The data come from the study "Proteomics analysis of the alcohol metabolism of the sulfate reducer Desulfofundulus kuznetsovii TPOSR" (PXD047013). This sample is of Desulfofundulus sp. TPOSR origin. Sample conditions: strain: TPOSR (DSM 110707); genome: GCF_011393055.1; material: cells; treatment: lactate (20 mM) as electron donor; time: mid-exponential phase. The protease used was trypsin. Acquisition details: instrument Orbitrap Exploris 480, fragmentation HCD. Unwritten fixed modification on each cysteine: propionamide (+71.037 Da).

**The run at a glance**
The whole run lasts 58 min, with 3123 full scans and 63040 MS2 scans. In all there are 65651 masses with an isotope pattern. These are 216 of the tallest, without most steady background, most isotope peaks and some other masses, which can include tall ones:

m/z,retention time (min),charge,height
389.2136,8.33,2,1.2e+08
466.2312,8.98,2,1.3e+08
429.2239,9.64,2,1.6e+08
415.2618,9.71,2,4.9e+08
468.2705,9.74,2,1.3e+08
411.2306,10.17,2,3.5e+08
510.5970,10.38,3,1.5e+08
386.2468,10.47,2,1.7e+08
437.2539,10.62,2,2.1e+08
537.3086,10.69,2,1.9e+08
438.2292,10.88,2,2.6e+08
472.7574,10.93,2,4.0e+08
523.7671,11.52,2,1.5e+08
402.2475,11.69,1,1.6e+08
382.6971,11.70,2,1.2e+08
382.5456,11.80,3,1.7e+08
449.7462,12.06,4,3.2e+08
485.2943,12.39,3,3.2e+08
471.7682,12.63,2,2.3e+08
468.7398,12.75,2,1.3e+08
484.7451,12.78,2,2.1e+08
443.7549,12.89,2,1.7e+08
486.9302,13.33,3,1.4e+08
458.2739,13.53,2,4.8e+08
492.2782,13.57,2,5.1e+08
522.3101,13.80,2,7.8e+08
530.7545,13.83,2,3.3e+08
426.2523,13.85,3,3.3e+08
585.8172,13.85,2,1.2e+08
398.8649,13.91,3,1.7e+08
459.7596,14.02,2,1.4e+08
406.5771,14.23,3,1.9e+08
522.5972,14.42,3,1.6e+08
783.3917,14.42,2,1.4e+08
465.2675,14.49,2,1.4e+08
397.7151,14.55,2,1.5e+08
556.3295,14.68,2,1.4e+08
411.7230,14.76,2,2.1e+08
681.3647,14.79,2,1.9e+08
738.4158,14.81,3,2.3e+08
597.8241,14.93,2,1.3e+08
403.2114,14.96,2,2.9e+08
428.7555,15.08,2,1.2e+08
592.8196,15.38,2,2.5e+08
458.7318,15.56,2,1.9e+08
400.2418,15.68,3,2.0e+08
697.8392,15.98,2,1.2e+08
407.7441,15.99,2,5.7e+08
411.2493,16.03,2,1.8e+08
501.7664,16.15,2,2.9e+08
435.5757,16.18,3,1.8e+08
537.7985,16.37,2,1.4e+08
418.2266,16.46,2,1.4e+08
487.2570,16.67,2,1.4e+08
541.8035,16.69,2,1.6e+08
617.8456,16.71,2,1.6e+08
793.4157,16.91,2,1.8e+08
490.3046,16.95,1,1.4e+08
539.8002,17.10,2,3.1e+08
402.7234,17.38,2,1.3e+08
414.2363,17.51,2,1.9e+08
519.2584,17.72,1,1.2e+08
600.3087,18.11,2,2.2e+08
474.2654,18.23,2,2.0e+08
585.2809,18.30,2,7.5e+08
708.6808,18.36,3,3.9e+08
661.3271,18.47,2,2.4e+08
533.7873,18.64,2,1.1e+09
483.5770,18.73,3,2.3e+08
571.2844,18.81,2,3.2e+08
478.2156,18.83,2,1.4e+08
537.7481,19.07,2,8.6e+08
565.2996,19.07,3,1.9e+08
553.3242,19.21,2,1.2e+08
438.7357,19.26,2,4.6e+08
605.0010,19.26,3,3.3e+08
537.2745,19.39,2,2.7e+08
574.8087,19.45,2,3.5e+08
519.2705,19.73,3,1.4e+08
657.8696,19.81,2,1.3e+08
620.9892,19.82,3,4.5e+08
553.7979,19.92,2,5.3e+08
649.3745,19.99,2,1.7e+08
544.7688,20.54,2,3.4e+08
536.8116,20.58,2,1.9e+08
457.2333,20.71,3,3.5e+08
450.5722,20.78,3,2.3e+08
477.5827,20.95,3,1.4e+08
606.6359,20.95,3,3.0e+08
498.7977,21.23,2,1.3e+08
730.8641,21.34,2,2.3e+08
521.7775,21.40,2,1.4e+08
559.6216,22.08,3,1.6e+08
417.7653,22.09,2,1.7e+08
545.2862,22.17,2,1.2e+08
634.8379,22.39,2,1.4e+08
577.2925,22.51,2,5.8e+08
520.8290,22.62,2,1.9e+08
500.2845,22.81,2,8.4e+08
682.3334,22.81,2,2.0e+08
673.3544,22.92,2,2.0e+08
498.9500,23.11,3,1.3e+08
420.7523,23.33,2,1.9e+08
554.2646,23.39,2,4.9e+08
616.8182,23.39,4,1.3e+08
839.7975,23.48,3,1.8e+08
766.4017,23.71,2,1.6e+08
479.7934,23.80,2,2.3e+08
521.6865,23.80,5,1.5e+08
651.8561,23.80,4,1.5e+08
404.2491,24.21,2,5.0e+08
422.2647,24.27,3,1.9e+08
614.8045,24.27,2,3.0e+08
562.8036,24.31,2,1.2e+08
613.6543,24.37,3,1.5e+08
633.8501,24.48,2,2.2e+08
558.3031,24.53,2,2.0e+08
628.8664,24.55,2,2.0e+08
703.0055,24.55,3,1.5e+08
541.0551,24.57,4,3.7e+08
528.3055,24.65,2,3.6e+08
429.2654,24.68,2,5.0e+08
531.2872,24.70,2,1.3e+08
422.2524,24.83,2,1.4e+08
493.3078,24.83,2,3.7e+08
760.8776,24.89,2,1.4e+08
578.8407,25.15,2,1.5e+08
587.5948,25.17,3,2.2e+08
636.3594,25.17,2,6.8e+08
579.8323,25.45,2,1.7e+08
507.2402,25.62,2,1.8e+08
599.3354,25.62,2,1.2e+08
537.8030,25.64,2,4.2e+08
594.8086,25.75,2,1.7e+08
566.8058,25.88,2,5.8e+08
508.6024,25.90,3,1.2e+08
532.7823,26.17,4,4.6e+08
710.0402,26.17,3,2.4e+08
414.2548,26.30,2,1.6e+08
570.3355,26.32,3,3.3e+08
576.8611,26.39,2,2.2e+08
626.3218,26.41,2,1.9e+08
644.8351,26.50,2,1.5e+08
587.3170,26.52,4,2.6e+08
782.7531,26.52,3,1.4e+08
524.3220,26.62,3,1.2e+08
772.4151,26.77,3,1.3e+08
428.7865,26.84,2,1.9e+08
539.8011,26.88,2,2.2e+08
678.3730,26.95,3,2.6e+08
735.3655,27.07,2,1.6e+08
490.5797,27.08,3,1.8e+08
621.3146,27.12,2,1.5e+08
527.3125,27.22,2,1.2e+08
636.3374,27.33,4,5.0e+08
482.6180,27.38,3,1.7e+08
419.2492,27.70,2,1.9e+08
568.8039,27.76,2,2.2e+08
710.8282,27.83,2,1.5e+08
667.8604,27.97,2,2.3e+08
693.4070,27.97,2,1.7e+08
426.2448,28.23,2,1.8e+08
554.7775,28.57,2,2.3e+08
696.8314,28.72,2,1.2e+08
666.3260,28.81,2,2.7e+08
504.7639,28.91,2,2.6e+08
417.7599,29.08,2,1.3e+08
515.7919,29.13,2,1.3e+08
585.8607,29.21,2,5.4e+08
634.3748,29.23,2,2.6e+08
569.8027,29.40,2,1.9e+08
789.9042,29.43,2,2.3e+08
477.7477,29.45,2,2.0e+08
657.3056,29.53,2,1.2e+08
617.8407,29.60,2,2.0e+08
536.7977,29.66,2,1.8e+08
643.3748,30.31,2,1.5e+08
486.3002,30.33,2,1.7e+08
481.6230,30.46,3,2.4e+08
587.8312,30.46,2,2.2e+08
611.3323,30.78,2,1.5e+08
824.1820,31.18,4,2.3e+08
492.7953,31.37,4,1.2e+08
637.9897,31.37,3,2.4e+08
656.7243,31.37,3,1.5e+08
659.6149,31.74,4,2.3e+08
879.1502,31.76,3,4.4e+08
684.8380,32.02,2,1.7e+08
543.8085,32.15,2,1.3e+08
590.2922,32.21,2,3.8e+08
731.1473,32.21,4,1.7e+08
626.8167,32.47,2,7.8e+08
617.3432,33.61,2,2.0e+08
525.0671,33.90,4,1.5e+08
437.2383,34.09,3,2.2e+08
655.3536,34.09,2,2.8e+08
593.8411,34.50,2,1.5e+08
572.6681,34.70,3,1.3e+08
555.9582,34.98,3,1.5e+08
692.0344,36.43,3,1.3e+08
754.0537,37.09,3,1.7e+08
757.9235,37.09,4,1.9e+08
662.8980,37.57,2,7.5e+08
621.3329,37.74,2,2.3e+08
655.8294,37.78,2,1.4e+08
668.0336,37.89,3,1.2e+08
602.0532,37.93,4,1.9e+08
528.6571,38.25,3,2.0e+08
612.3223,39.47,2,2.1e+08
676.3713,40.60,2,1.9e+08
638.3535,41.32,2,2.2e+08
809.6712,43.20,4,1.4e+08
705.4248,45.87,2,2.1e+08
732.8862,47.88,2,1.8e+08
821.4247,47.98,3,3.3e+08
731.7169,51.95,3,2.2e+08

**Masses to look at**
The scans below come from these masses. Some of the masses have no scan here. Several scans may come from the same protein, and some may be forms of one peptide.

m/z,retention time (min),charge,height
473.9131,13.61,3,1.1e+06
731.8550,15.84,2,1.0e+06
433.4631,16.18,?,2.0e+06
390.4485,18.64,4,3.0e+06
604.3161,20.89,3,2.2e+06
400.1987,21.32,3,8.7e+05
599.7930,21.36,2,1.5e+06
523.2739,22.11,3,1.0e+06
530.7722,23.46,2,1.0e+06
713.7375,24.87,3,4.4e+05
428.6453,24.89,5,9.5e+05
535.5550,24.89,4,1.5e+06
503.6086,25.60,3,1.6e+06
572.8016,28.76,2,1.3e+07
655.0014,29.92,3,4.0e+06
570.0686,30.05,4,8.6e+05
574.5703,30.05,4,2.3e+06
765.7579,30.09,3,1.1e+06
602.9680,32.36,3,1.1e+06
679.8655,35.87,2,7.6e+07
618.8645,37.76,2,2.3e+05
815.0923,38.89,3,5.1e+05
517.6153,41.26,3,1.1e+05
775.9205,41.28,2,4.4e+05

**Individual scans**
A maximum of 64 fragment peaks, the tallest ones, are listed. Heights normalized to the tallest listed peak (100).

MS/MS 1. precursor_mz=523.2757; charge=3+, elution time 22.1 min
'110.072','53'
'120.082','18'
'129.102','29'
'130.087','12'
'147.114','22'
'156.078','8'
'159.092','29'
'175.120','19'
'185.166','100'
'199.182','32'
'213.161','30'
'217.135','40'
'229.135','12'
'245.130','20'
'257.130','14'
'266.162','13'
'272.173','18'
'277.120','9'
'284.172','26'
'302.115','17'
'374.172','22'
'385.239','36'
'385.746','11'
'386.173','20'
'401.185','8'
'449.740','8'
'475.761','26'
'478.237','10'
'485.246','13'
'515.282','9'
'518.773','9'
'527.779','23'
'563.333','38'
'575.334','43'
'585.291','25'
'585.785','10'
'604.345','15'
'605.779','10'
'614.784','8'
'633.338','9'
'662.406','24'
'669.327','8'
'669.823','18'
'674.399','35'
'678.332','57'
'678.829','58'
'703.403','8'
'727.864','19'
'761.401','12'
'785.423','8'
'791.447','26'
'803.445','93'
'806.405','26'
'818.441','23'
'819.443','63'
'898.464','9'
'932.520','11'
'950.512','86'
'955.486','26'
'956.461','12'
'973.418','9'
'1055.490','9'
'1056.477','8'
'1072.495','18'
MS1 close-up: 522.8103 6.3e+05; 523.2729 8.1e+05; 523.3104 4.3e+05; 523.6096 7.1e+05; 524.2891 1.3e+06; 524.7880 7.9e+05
Peak annotations: H immonium 110.072, y1-H2O 129.102, y1-NH3 130.087, y1 147.114, W immonium 159.092, a2 185.166, b2 213.161, y2-H2O 266.162, y2 284.172, VWD internal 401.185, y7²⁺ 449.740, y8²⁺ 478.237, y9-H2O²⁺ 518.773, y9²⁺ 527.779, y10²⁺ 585.291, y5 633.338, y11-H2O²⁺ 669.327, y11-NH3²⁺ 669.823, y11²⁺ 678.332, y11²⁺ M+1 678.829, y12²⁺ 727.864, y6 761.401, y7 898.464, y8 955.486
Assignment: IVWDVGHQSYVHK (confidence 0.99)
Source protein: 1-deoxy-D-xylulose-5-phosphate synthase (dxs, A0A1M6I6A2, Desulfofundulus thermosubterraneus)

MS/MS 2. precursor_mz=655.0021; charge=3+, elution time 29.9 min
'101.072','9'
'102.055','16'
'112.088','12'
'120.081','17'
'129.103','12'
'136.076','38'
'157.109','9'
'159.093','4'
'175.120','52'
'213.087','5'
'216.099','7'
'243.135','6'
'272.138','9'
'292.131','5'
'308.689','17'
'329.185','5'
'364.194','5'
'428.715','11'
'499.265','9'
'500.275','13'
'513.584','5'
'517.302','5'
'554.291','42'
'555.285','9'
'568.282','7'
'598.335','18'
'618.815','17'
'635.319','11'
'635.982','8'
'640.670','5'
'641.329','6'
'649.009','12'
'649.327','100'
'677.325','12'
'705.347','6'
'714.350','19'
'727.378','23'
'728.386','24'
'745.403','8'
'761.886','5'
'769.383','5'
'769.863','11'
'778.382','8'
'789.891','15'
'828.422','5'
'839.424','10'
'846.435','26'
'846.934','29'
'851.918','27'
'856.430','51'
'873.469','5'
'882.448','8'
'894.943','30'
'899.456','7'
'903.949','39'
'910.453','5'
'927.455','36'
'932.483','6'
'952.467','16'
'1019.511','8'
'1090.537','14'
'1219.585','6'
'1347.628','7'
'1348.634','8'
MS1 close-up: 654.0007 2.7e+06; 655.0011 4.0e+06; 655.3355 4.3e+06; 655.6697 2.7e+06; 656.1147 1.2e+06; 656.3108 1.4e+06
Peak annotations: Q immonium 101.072, E immonium 102.055, R-NH3 immonium 112.088, Y immonium 136.076, y1-H2O 157.109, W immonium 159.093, y1 175.120, b2 272.138, YQ internal 292.131, y4²⁺ 308.689, b7²⁺ 364.194, b8²⁺ 428.715, b5 499.265, y3-NH3 500.275, y3 517.302, y8²⁺ 554.291, b6 598.335, y9²⁺ 618.815, prec-NH3³⁺ 649.327, b7 727.378, y5-NH3 728.386, y13²⁺ 789.891, a8 828.422, y14²⁺ 846.435, y14²⁺ M+1 846.934, b8 856.430, y6 873.469, b15²⁺ 894.943, y15²⁺ 903.949, b9 927.455, y7-NH3 1019.511, b10 1090.537, y9-NH3 1219.585, b12 1347.628, y10-NH3 1348.634
Assignment: RDLGGVEEAYQEVWRR (confidence 0.99)
Source protein: Phosphoribosylaminoimidazole-succinocarboxamide synthase (purC, A0A1M6IVI9, Desulfofundulus thermosubterraneus)

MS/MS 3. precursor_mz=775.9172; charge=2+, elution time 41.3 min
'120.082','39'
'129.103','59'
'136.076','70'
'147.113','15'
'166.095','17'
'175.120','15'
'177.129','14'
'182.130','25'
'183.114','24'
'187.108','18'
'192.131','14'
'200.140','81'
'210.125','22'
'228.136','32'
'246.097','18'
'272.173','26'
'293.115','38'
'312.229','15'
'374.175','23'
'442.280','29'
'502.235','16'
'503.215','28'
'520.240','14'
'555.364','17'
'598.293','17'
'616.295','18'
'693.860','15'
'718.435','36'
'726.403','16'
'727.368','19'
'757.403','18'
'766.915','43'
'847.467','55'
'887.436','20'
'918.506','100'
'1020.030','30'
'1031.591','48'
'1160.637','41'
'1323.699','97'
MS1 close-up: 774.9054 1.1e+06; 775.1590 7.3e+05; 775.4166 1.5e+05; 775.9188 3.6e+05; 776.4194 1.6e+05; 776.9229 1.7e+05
Peak annotations: Y immonium 136.076, y1 175.120, a2 200.140, b2-H2O 210.125, b2 228.136, y2 272.173, YE internal 293.115, b3-NH3 374.175, y4 442.280, b4-H2O 502.235, b4-NH3 503.215, b4 520.240, y5 555.364, b5-NH3 616.295, y6 718.435, prec-H2O²⁺ 766.915, y7 847.467, y8 918.506, y9 1031.591, y10 1160.637, y11 1323.699
Assignment: QVYELAEYLGIPR (confidence 0.99)
Source protein: NH(3)-dependent NAD(+) synthetase (nadE, A0A1M6H6M7, Desulfofundulus thermosubterraneus)

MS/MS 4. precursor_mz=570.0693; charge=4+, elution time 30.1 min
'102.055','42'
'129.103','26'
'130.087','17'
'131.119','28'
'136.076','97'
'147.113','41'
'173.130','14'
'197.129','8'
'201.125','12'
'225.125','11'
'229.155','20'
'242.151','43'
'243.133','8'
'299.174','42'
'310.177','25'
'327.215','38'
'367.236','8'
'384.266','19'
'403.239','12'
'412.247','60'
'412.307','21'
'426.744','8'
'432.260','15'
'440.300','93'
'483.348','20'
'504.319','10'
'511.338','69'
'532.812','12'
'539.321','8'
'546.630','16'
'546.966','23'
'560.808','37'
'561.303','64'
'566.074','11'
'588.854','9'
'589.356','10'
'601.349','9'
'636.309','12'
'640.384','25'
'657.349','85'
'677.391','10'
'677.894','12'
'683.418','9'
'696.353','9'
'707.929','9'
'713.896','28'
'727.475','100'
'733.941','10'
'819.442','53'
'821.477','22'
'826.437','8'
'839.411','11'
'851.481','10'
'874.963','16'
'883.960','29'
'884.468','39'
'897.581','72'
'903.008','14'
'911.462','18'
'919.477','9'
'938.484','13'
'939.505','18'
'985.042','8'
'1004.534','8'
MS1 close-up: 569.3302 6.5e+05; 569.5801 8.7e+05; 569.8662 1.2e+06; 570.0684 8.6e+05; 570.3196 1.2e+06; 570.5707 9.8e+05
Peak annotations: E immonium 102.055, y1-H2O 129.103, y1-NH3 130.087, Y immonium 136.076, y1 147.113, PV internal 197.129, GLA internal 242.151, y2 310.177, b3 327.215, a4 412.307, b4 440.300, b5 511.338, y14³⁺ 546.630, y14³⁺ M+1 546.966, y4 636.309, b6 640.384, y10²⁺ 657.349, y11²⁺ 713.896, y14²⁺ 819.442, b16²⁺ 821.477, b9 851.481, y15-H2O²⁺ 874.963, y15²⁺ 883.960, y15²⁺ M+1 884.468, b17²⁺ 903.008, y16²⁺ 919.477, y18²⁺ 1004.534
Assignment: RLGLAEGT(-18.01)ALPRPVVEYYYK (confidence 0.85)
Source protein: Phosphoribosylaminoimidazole-succinocarboxamide synthase (purC, A0A1M6IVI9, Desulfofundulus thermosubterraneus)

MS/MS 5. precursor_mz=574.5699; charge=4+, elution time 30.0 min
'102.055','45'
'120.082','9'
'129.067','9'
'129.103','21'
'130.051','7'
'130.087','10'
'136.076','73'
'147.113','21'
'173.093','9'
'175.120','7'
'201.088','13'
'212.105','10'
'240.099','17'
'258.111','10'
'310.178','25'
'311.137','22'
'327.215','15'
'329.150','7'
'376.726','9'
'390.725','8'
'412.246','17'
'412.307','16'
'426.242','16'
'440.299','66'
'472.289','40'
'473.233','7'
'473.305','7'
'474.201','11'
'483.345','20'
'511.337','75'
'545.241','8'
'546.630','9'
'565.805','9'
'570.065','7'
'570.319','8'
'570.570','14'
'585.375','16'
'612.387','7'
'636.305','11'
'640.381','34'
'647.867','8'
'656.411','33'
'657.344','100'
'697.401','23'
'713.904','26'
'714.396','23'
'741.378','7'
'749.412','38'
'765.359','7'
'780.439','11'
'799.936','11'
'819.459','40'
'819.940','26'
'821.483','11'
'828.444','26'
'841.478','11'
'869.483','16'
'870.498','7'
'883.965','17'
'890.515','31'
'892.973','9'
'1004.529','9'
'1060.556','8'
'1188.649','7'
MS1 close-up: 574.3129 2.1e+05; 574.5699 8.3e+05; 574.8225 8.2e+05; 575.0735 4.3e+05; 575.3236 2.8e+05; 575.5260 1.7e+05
Compared with scan 4, this peptide measures about 18.00 Da heavier. Recurring here: that scan's b3, b4, b5, b6, y1, y2, y4 and y10²⁺. Shifted by that mass, divided by the ion's charge: that scan's b9 to 869.483, y14²⁺ to 828.444, y15²⁺ to 892.973.
Peak annotations: E immonium 102.055, y1-H2O 129.103, y1-NH3 130.087, Y immonium 136.076, y1 147.113, TA internal 173.093, AE internal 201.088, AEG-H2O internal 240.099, AEG internal 258.111, y2 310.178, b3 327.215, b8-H2O²⁺ 390.725, a4 412.307, b9-H2O²⁺ 426.242, b4 440.299, a5 483.345, b5 511.337, prec-H2O⁴⁺ 570.065, prec-NH3⁴⁺ 570.319, prec-NH3⁴⁺ M+1 570.570, a6 612.387, y4 636.305, b6 640.381, y10²⁺ 657.344, b7 697.401, y12²⁺ 749.412, b8-H2O 780.439, y13²⁺ 799.936, y14-NH3²⁺ 819.940, b16-H2O²⁺ 821.483, y14²⁺ 828.444, b9 869.483, y15-H2O²⁺ 883.965, y15²⁺ 892.973, y18-H2O²⁺ 1004.529
Assignment: RLGLAEGTALPRPVVEYYYK (confidence 0.99)
Source protein: Phosphoribosylaminoimidazole-succinocarboxamide synthase (purC, A0A1M6IVI9, Desulfofundulus thermosubterraneus)

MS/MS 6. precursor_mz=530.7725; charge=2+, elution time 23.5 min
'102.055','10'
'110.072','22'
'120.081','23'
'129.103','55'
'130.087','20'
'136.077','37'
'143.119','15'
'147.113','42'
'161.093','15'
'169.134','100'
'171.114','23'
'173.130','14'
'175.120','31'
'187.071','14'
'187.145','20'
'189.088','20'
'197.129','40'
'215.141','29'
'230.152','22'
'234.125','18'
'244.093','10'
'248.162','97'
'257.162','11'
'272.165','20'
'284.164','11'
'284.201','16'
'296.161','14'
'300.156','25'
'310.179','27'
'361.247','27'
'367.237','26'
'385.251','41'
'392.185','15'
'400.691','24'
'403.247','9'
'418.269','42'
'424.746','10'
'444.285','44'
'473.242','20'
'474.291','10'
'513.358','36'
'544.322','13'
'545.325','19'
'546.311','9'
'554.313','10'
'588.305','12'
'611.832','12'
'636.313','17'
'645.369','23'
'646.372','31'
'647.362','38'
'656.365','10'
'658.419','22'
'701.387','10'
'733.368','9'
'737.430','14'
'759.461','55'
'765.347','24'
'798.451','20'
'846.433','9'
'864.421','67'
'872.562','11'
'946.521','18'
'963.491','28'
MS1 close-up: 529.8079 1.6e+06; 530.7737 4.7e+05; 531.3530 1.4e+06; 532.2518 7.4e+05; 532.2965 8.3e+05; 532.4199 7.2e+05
Against scan 5, this peptide measures about 1234.72 Da lighter. The peaks in common include scan 5's y1, y2 and y4.
Peak annotations: E immonium 102.055, y1-H2O 129.103, y1-NH3 130.087, Y immonium 136.077, y1 147.113, a2 169.134, b2 197.129, y2 310.179, VEY internal 392.185, y3 473.242, b5 588.305, y4 636.313, b6-H2O 733.368, y5 765.347, y6 864.421, y7 963.491
Assignment: PVVEYYYK (confidence 0.99)
Source protein: Phosphoribosylaminoimidazole-succinocarboxamide synthase (purC, A0A1M6IVI9, Desulfofundulus thermosubterraneus)

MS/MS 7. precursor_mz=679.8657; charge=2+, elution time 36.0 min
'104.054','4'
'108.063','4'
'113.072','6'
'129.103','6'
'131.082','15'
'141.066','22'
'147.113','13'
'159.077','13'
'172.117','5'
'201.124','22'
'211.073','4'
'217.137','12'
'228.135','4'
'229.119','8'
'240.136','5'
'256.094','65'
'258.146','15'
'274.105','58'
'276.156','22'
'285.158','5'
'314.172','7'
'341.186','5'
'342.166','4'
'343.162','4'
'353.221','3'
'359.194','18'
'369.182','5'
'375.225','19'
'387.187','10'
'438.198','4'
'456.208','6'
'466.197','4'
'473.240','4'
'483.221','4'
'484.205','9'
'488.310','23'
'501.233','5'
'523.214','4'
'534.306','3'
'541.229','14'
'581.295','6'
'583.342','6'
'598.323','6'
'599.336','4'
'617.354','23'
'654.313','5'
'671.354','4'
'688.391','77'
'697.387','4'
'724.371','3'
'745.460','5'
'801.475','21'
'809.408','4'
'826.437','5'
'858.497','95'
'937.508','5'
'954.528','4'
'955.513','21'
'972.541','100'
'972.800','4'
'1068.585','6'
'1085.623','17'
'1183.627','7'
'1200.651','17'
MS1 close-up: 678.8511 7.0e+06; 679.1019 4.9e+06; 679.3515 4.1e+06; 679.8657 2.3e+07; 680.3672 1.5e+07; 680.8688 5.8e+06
Peak annotations: y1-H2O 129.103, a2 131.082, b2-H2O 141.066, y1 147.113, b2 159.077, b3-H2O 240.136, b3 258.146, y2 276.156, ELA internal 314.172, DQV internal 343.162, a4 359.194, b4-H2O 369.182, b4 387.187, prec-NH3²⁺ 671.354, y8-H2O 954.528, y8-NH3 955.513, y8 972.541, y10-NH3 1183.627, y10 1200.651
Assignment: TGVELADQVK(+42.01)EK (confidence 0.70)
Source protein: DUF5132 domain-containing protein (GFC01_12970, A0A6N7IT96, Desulfofundulus thermobenzoicus), if the peptide is right

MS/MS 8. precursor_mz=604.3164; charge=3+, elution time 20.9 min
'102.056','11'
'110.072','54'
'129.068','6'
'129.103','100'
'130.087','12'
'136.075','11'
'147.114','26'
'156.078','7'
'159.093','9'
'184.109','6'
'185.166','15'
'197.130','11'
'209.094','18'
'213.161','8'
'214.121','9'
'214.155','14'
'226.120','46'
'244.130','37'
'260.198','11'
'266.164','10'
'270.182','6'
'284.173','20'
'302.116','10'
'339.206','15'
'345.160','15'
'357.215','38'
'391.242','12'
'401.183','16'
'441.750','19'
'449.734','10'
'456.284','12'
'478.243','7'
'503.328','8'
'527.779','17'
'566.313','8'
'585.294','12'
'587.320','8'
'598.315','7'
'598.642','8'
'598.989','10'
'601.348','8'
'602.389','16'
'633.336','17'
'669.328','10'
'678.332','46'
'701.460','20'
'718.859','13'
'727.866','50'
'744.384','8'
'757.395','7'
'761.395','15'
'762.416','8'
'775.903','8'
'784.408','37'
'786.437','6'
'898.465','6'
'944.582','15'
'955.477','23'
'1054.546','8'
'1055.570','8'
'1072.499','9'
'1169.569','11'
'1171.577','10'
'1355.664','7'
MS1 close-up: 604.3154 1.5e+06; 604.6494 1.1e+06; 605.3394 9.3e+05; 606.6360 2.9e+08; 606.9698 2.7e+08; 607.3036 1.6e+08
Compared with scan 1, the neutral mass is about 243.12 Da heavier. The peaks in common include scan 1's y7, y7²⁺, y8, y8²⁺, y9²⁺, y10²⁺, y11²⁺ and y12²⁺. Shifted by that mass: that scan's b2 to 456.284 (b4 here).
Peak annotations: H immonium 110.072, y1-H2O 129.103, y1-NH3 130.087, Y immonium 136.075, y1 147.114, W immonium 159.093, IV-CO internal 185.166, IV internal 213.161, b2-H2O 226.120, b2 244.130, y2-H2O 266.164, y2 284.173, WD internal 302.116, b3-H2O 339.206, b3 357.215, VWD internal 401.183, y7²⁺ 449.734, b4 456.284, y8²⁺ 478.243, y9²⁺ 527.779, y10²⁺ 585.294, prec-H2O³⁺ 598.315, prec-NH3³⁺ 598.642, y5 633.336, y11-H2O²⁺ 669.328, y11²⁺ 678.332, y12-H2O²⁺ 718.859, y12²⁺ 727.866, b6 757.395, y6 761.395, y13-NH3²⁺ 775.903, y13²⁺ 784.408, y7 898.465, y8 955.477, y9 1054.546, y10 1169.569, y11 1355.664
Assignment: DKIVWDVGHQSYVHK (confidence 0.99)
Source protein: 1-deoxy-D-xylulose-5-phosphate synthase (dxs, A0A1M6I6A2, Desulfofundulus thermosubterraneus)

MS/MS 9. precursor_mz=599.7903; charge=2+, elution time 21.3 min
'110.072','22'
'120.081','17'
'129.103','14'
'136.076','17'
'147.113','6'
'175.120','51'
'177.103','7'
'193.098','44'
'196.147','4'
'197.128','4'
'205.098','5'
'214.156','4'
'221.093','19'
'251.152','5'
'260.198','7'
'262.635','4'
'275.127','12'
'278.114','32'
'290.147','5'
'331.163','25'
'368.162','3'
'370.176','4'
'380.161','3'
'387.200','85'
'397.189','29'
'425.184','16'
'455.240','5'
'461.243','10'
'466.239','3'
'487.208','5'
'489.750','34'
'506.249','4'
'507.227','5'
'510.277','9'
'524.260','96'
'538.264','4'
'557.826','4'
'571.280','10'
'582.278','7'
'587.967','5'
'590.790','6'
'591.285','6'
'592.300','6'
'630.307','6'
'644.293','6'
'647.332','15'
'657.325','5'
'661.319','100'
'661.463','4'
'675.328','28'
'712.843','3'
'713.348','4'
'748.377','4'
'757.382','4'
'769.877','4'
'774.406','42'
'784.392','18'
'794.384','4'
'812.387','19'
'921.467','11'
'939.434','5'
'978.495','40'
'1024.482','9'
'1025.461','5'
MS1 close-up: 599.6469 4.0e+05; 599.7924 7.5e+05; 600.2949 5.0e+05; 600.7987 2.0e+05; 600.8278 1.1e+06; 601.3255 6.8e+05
Peak annotations: H immonium 110.072, F immonium 120.081, Y immonium 136.076, y1 175.120, GF-CO internal 177.103, a2 193.098, GF internal 205.098, b2 221.093, IH internal 251.152, HH internal 275.127, b3 278.114, y2 290.147, y5²⁺ 331.163, YGF internal 368.162, y3-NH3 370.176, y3 387.200, a4 397.189, b4 425.184, GFIH internal 455.240, y7²⁺ 461.243, HHPD internal 487.208, y8²⁺ 489.750, y4-H2O 506.249, a5 510.277, y4 524.260, b5 538.264, y9²⁺ 571.280, prec-H2O²⁺ 590.790, prec-NH3²⁺ 591.285, y5-NH3 644.293, a6 647.332, y5 661.319, b6 675.328, y6-NH3 757.382, y6 774.406, a7 784.392, b7-H2O 794.384, b7 812.387, y7 921.467, y8 978.495
Assignment: GYGFIHHPDR (confidence 0.90)
Source protein: Formate dehydrogenase subunit alpha (GFC01_00115, A0A6N7IL58, Desulfofundulus thermobenzoicus)

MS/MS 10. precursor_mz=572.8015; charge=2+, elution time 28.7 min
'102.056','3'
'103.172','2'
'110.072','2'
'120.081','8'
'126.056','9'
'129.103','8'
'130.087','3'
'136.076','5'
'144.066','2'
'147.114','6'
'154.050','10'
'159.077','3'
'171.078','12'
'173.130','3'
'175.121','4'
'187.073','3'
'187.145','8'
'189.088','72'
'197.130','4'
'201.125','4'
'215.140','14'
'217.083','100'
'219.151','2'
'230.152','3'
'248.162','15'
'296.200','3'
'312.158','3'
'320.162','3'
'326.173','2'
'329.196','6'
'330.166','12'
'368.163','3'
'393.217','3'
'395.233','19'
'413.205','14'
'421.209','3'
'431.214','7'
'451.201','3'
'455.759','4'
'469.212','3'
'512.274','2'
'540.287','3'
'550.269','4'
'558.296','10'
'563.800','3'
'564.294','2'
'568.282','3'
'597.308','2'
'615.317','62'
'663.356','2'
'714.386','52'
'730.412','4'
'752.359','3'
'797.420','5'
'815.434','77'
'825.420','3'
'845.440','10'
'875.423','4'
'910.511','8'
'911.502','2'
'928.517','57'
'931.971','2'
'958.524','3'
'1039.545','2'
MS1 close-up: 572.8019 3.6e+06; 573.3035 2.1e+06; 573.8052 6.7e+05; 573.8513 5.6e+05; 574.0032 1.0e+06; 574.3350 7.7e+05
Peak annotations: E immonium 102.056, F immonium 120.081, y1-H2O 129.103, y1-NH3 130.087, Y immonium 136.076, y1 147.114, TV-CO internal 173.130, LT-CO internal 187.145, a2 189.088, LT-H2O internal 197.130, TV internal 201.125, LT internal 215.140, b2 217.083, y2-H2O 230.152, y2 248.162, b3-H2O 312.158, VGY internal 320.162, b3 330.166, GYF internal 368.163, y3 395.233, b4-H2O 413.205, TVGY internal 421.209, b4 431.214, y8-H2O²⁺ 455.759, GYFT internal 469.212, b5-H2O 512.274, y4-H2O 540.287, y4 558.296, prec-H2O²⁺ 563.800, y5-H2O 597.308, y5 615.317, y6 714.386, y7-H2O 797.420, y7 815.434, y8-H2O 910.511, y8 928.517, y9-H2O 1039.545
Assignment: SELTVGYFTK (confidence 0.99)
Source protein: NH(3)-dependent NAD(+) synthetase (nadE, A0A1M6H6M7, Desulfofundulus thermosubterraneus)

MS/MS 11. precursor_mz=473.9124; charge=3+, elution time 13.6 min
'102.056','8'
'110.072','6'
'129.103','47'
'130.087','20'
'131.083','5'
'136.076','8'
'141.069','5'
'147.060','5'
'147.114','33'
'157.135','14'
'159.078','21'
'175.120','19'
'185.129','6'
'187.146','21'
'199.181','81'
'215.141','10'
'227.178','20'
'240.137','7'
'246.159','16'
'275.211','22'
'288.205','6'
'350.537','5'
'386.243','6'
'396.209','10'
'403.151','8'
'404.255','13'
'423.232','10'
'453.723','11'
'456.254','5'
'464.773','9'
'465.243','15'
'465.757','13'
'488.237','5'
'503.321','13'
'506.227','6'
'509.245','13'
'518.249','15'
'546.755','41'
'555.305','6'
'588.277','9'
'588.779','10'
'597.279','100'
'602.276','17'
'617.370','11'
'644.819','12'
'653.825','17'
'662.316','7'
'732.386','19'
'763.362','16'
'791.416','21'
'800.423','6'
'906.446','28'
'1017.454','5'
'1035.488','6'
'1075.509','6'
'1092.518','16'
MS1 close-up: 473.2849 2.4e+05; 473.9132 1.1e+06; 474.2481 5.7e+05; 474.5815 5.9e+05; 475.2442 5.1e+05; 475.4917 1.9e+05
Peak annotations: E immonium 102.056, y1-H2O 129.103, y1-NH3 130.087, TG-CO internal 131.083, TG-H2O internal 141.069, y1 147.114, TG internal 159.078, LT-CO internal 187.146, a2 199.181, LT internal 215.141, b2 227.178, y2 275.211, y3-H2O 386.243, y6²⁺ 396.209, TGED internal 403.151, y3 404.255, y7²⁺ 453.723, y4 503.321, y8-H2O²⁺ 509.245, y8²⁺ 518.249, y9²⁺ 546.755, y10-H2O²⁺ 588.277, y10-NH3²⁺ 588.779, y10²⁺ 597.279, y5 617.370, y11-H2O²⁺ 644.819, y11²⁺ 653.825, y6 791.416, y7 906.446, y8-H2O 1017.454, y8 1035.488, y9 1092.518
Assignment: LLTGEDCNVEKK (confidence 0.99)
Source protein: NH(3)-dependent NAD(+) synthetase (nadE, A0A1M6H6M7, Desulfofundulus thermosubterraneus)

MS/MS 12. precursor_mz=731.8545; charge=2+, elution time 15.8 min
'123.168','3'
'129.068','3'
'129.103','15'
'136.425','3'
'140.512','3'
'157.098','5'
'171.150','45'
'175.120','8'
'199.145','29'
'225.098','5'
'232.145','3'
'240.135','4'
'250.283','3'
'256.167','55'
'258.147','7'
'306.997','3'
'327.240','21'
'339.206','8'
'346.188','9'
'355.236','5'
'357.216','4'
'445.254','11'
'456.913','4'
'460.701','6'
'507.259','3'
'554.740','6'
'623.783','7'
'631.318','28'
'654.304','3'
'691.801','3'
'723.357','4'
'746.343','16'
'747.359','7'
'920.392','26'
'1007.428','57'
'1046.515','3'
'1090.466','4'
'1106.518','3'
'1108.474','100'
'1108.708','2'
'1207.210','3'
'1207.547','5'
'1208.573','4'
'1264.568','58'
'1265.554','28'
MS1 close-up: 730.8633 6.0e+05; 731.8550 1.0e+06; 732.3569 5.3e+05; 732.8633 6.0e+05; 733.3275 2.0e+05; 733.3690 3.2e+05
Peak annotations: VG-CO internal 129.103, VG internal 157.098, a2 171.150, y1 175.120, b2 199.145, y2 232.145, GVT-H2O internal 240.135, b3 256.167, GVT internal 258.147, a4 327.240, y3 346.188, b4 355.236, VGVT internal 357.216, y4 445.254, y8²⁺ 460.701, y10²⁺ 554.740, y12-H2O²⁺ 623.783, y6 631.318, y7 746.343, y8 920.392, y9 1007.428, y10-H2O 1090.466, y10 1108.474, y11 1207.547, y12 1264.568
Assignment: VVGVTSCDGEVNGR (confidence 0.99)
Source protein: a variant or close relative of Formate dehydrogenase subunit alpha (GFC01_00115, A0A6N7IL58, Desulfofundulus thermobenzoicus)

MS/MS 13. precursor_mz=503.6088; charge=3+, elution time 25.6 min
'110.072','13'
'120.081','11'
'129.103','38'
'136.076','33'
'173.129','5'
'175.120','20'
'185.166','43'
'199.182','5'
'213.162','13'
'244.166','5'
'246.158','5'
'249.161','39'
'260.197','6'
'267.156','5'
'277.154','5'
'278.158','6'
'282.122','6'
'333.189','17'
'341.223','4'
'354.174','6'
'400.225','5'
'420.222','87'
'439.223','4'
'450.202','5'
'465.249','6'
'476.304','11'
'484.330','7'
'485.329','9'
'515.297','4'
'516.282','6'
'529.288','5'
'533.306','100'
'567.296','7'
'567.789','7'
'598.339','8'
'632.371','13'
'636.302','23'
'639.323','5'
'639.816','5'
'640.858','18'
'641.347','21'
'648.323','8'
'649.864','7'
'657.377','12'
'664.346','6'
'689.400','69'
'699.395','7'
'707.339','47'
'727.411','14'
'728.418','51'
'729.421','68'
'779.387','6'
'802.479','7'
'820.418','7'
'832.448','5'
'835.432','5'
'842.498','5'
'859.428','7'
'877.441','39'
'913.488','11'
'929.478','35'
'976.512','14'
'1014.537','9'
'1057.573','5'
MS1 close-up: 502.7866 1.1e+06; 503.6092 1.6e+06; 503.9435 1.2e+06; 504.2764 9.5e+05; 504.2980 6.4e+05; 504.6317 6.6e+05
Peak annotations: Y immonium 136.076, y1 175.120, VL-CO internal 185.166, VL internal 213.162, y2 246.158, y5²⁺ 267.156, y3 333.189, b7²⁺ 354.174, y4 420.222, b9²⁺ 439.223, y5-H2O 515.297, y5-NH3 516.282, y5 533.306, y6 632.371, b6 636.302, y7 689.400, b7 707.339, y8 802.479, b8 820.418, b9-H2O 859.428, b9 877.441, b10 976.512
Assignment: KEYGSAALGVLSSAR (confidence 0.99)
Source protein: a variant or close relative of Formate dehydrogenase subunit alpha (GFC01_00115, A0A6N7IL58, Desulfofundulus thermobenzoicus)

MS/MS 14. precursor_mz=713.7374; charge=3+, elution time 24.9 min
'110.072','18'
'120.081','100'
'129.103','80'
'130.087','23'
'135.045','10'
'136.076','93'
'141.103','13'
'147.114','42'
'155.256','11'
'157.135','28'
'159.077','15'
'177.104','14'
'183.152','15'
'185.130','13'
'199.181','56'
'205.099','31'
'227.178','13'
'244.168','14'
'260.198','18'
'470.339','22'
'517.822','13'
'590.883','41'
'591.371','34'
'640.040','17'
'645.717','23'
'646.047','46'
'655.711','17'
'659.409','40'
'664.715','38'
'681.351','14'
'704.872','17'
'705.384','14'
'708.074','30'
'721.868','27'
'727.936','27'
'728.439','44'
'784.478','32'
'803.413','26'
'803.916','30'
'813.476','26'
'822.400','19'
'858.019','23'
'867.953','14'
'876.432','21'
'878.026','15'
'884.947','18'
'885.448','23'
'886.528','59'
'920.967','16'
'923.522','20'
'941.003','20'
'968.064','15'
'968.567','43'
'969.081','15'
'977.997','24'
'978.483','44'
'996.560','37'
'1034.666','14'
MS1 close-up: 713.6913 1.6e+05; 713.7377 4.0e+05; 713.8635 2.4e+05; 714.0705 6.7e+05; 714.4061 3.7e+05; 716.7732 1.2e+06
Peak annotations: H immonium 110.072, F immonium 120.081, y1-H2O 129.103, y1-NH3 130.087, Y immonium 136.076, y1 147.114, a2 177.104, LI-CO internal 199.181, b2 205.099, LI internal 227.178, y2 260.198, y4 470.339, y10²⁺ 590.883, y11²⁺ 659.409, y17³⁺ 664.715, prec-NH3³⁺ 708.074, y12²⁺ 727.936, y12²⁺ M+1 728.439, y13²⁺ 784.478, b7 822.400, y14²⁺ 858.019, y15-NH3²⁺ 878.026, y15²⁺ 886.528, y16²⁺ 968.064, y17²⁺ 996.560
Assignment: FGYGFIHHPDRLTKPLIK (confidence 0.99)
Source protein: Formate dehydrogenase subunit alpha (GFC01_00115, A0A6N7IL58, Desulfofundulus thermobenzoicus)

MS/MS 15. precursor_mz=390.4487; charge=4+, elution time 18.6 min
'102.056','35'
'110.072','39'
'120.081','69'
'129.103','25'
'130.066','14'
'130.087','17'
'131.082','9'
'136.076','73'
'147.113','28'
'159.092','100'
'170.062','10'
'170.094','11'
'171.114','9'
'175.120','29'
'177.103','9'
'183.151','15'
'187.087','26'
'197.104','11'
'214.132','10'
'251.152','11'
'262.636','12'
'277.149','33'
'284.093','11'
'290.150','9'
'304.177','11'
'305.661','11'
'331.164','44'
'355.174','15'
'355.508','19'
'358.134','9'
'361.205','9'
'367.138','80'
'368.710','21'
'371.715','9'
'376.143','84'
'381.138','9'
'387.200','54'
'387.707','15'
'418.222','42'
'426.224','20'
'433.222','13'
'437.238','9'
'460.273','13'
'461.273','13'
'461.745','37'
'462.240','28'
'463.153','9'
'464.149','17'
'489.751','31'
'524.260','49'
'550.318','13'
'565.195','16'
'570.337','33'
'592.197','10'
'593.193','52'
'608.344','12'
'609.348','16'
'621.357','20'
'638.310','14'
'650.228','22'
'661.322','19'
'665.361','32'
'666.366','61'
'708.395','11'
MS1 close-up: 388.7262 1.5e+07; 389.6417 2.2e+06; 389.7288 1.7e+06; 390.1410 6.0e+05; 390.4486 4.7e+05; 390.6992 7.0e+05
Relative to scan 9, this peptide measures about 360.20 Da heavier. Shared peaks include that scan's y1, y2, y3, y4, y5, y5²⁺ and y8²⁺. Moved by the same mass: scan 9's b3 to 638.310 (b6 here).
Peak annotations: H immonium 110.072, F immonium 120.081, Y immonium 136.076, y1 175.120, b2-NH3 197.104, b2 214.132, y4²⁺ 262.636, y2 290.150, y5²⁺ 331.164, b3 361.205, y3 387.200, y6²⁺ 387.707, b4 418.222, y8²⁺ 489.751, y4 524.260, b6 638.310, y5 661.322
Assignment: GRFGYGFIHHPDR (confidence 0.99)
Source protein: Formate dehydrogenase subunit alpha (GFC01_00115, A0A6N7IL58, Desulfofundulus thermobenzoicus)

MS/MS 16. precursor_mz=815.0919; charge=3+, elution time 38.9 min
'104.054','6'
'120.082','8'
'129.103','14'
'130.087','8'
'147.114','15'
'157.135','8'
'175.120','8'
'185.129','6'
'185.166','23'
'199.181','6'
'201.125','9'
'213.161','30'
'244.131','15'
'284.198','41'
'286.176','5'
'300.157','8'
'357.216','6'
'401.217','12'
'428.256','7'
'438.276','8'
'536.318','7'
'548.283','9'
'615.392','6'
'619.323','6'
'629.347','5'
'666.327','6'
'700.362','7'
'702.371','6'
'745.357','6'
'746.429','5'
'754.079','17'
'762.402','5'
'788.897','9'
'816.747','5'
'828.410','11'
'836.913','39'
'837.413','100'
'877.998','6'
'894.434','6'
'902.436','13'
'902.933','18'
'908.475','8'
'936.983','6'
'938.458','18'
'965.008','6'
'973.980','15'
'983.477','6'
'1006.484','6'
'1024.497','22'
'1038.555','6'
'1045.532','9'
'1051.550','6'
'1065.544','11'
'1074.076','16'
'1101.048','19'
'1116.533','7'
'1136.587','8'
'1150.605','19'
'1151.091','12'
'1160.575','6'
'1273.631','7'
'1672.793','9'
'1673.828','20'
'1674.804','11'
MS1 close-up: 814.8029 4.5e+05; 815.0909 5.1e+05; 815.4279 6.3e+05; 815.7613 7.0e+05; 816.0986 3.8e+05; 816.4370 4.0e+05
Peak annotations: M immonium 104.054, F immonium 120.082, y1 175.120, a2 185.166, b2 213.161, TAA internal 244.131, b3 284.198, AIT internal 286.176, AITA internal 357.216, y3 401.217, y4 548.283, y5 619.323, y16-NH3²⁺ 828.410, y16²⁺ 836.913, y17²⁺ 902.436, y17²⁺ M+1 902.933, y8 908.475, y9 1045.532, y11 1273.631, y16 1672.793
Assignment: IVAITAAMPSGTGLDHFAAAFPER (confidence 0.90)
Source protein: 1-deoxy-D-xylulose-5-phosphate synthase (dxs, A0A1M6I6A2, Desulfofundulus thermosubterraneus)

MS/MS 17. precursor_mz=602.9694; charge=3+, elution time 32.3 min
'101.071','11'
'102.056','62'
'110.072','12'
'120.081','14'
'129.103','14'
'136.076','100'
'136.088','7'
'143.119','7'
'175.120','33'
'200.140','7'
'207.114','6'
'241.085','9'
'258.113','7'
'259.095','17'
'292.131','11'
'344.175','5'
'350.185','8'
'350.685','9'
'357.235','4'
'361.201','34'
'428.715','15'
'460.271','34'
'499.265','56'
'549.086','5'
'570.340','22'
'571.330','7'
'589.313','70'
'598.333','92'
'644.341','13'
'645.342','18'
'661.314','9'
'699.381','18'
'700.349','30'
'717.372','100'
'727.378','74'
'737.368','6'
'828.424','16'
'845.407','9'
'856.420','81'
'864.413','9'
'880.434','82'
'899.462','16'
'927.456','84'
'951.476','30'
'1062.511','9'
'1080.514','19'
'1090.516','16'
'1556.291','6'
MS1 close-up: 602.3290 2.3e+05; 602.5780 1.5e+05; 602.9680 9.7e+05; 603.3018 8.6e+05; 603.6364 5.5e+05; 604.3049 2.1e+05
Against scan 2, the neutral mass is about 156.10 Da lighter. Shared peaks include scan 2's b5, b6, b7, b8, b8²⁺, b9, b10 and y1. Moved by the same mass: that scan's y3 to 361.201 (y2 here), y6 to 717.372 (y5 here).
Peak annotations: Q immonium 101.071, E immonium 102.056, Y immonium 136.076, y1 175.120, EE-H2O internal 241.085, EE internal 259.095, YQ internal 292.131, y2-NH3 344.175, y5-H2O²⁺ 350.185, y2 361.201, b8²⁺ 428.715, y3 460.271, b5 499.265, a6 570.340, y4 589.313, b6 598.333, a7 699.381, y5-NH3 700.349, y5 717.372, b7 727.378, a8 828.424, b8 856.420, y6 880.434, a9 899.462, b9 927.456, y7 951.476, y8-H2O 1062.511, y8 1080.514, b10 1090.516
Assignment: RDLGGVEEAYQEVWR (confidence 0.99)
Source protein: Phosphoribosylaminoimidazole-succinocarboxamide synthase (purC, A0A1M6IVI9, Desulfofundulus thermosubterraneus)

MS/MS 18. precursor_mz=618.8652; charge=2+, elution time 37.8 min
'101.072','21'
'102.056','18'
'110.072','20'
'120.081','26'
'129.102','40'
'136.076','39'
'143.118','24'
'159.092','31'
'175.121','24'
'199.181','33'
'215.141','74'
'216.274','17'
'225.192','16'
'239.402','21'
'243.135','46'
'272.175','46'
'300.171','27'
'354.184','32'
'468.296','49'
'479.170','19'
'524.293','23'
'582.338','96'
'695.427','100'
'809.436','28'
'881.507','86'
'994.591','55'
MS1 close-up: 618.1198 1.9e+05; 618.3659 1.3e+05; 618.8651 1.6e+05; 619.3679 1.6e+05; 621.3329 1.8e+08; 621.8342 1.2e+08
Peak annotations: a1 102.056, W immonium 159.092, y1 175.121, a2 215.141, b2 243.135, y2 272.175, LW internal 300.171, y4 468.296, b4-H2O 524.293, y5 582.338, y6 695.427, y7 881.507, y8 994.591
Assignment: EILWLNPVPR (confidence 0.99)
Source protein: VWA domain containing CoxE-like protein (SAMN02745219_02809, A0A1M6K7I2, Desulfofundulus thermosubterraneus)

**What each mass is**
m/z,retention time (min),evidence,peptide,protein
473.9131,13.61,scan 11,LLTGEDCNVEKK,nadE
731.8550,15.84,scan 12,VVGVTSCDGEVNGR,a variant or close relative of Formate dehydrogenase subunit alpha (A0A6N7IL58)
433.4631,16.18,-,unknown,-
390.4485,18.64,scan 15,GRFGYGFIHHPDR,Formate dehydrogenase subunit alpha (A0A6N7IL58)
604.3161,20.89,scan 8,DKIVWDVGHQSYVHK,dxs
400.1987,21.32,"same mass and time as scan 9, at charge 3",GYGFIHHPDR,Formate dehydrogenase subunit alpha (A0A6N7IL58)
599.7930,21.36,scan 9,GYGFIHHPDR,Formate dehydrogenase subunit alpha (A0A6N7IL58)
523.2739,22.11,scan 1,IVWDVGHQSYVHK,dxs
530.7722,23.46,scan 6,PVVEYYYK,purC
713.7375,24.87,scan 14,FGYGFIHHPDRLTKPLIK,Formate dehydrogenase subunit alpha (A0A6N7IL58)
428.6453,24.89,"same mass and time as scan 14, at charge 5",FGYGFIHHPDRLTKPLIK,Formate dehydrogenase subunit alpha (A0A6N7IL58)
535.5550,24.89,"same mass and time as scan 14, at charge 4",FGYGFIHHPDRLTKPLIK,Formate dehydrogenase subunit alpha (A0A6N7IL58)
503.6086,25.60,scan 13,KEYGSAALGVLSSAR,a variant or close relative of Formate dehydrogenase subunit alpha (A0A6N7IL58)
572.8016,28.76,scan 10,SELTVGYFTK,nadE
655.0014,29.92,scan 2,RDLGGVEEAYQEVWRR,purC
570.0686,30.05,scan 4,RLGLAEGT(-18.01)ALPRPVVEYYYK,purC
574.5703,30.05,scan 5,RLGLAEGTALPRPVVEYYYK,purC
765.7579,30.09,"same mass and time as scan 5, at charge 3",RLGLAEGTALPRPVVEYYYK,purC
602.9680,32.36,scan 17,RDLGGVEEAYQEVWR,purC
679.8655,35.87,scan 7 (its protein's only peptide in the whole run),TGVELADQVK(+42.01)EK (uncertain),"DUF5132 domain-containing protein (A0A6N7IT96), if the peptide is right (rests on one peptide)"
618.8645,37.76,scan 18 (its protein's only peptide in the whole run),EILWLNPVPR,VWA domain containing CoxE-like protein (A0A1M6K7I2) (rests on one peptide)
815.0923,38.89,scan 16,IVAITAAMPSGTGLDHFAAAFPER,dxs
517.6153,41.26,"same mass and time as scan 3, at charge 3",QVYELAEYLGIPR,nadE
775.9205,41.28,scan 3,QVYELAEYLGIPR,nadE

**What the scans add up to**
- Scans 1, 8 and 16: 3 peptides of 1-deoxy-D-xylulose-5-phosphate synthase (dxs, A0A1M6I6A2, Desulfofundulus thermosubterraneus). These scans cover residues 66-80 and 337-360 of its 639 residues.
- Scans 2, 4, 5, 6 and 17: 4 peptides of Phosphoribosylaminoimidazole-succinocarboxamide synthase (purC, A0A1M6IVI9, Desulfofundulus thermosubterraneus). These scans cover residues 104-123 and 216-231 of its 234 residues.
- Scans 3, 10 and 11: 3 peptides of NH(3)-dependent NAD(+) synthetase (nadE, A0A1M6H6M7, Desulfofundulus thermosubterraneus). These scans cover residues 92-103, 137-146 and 164-176 of its 240 residues.
- Scans 9, 12, 13, 14 and 15: 5 peptides of Formate dehydrogenase subunit alpha (GFC01_00115, A0A6N7IL58, Desulfofundulus thermobenzoicus) or of its close relatives.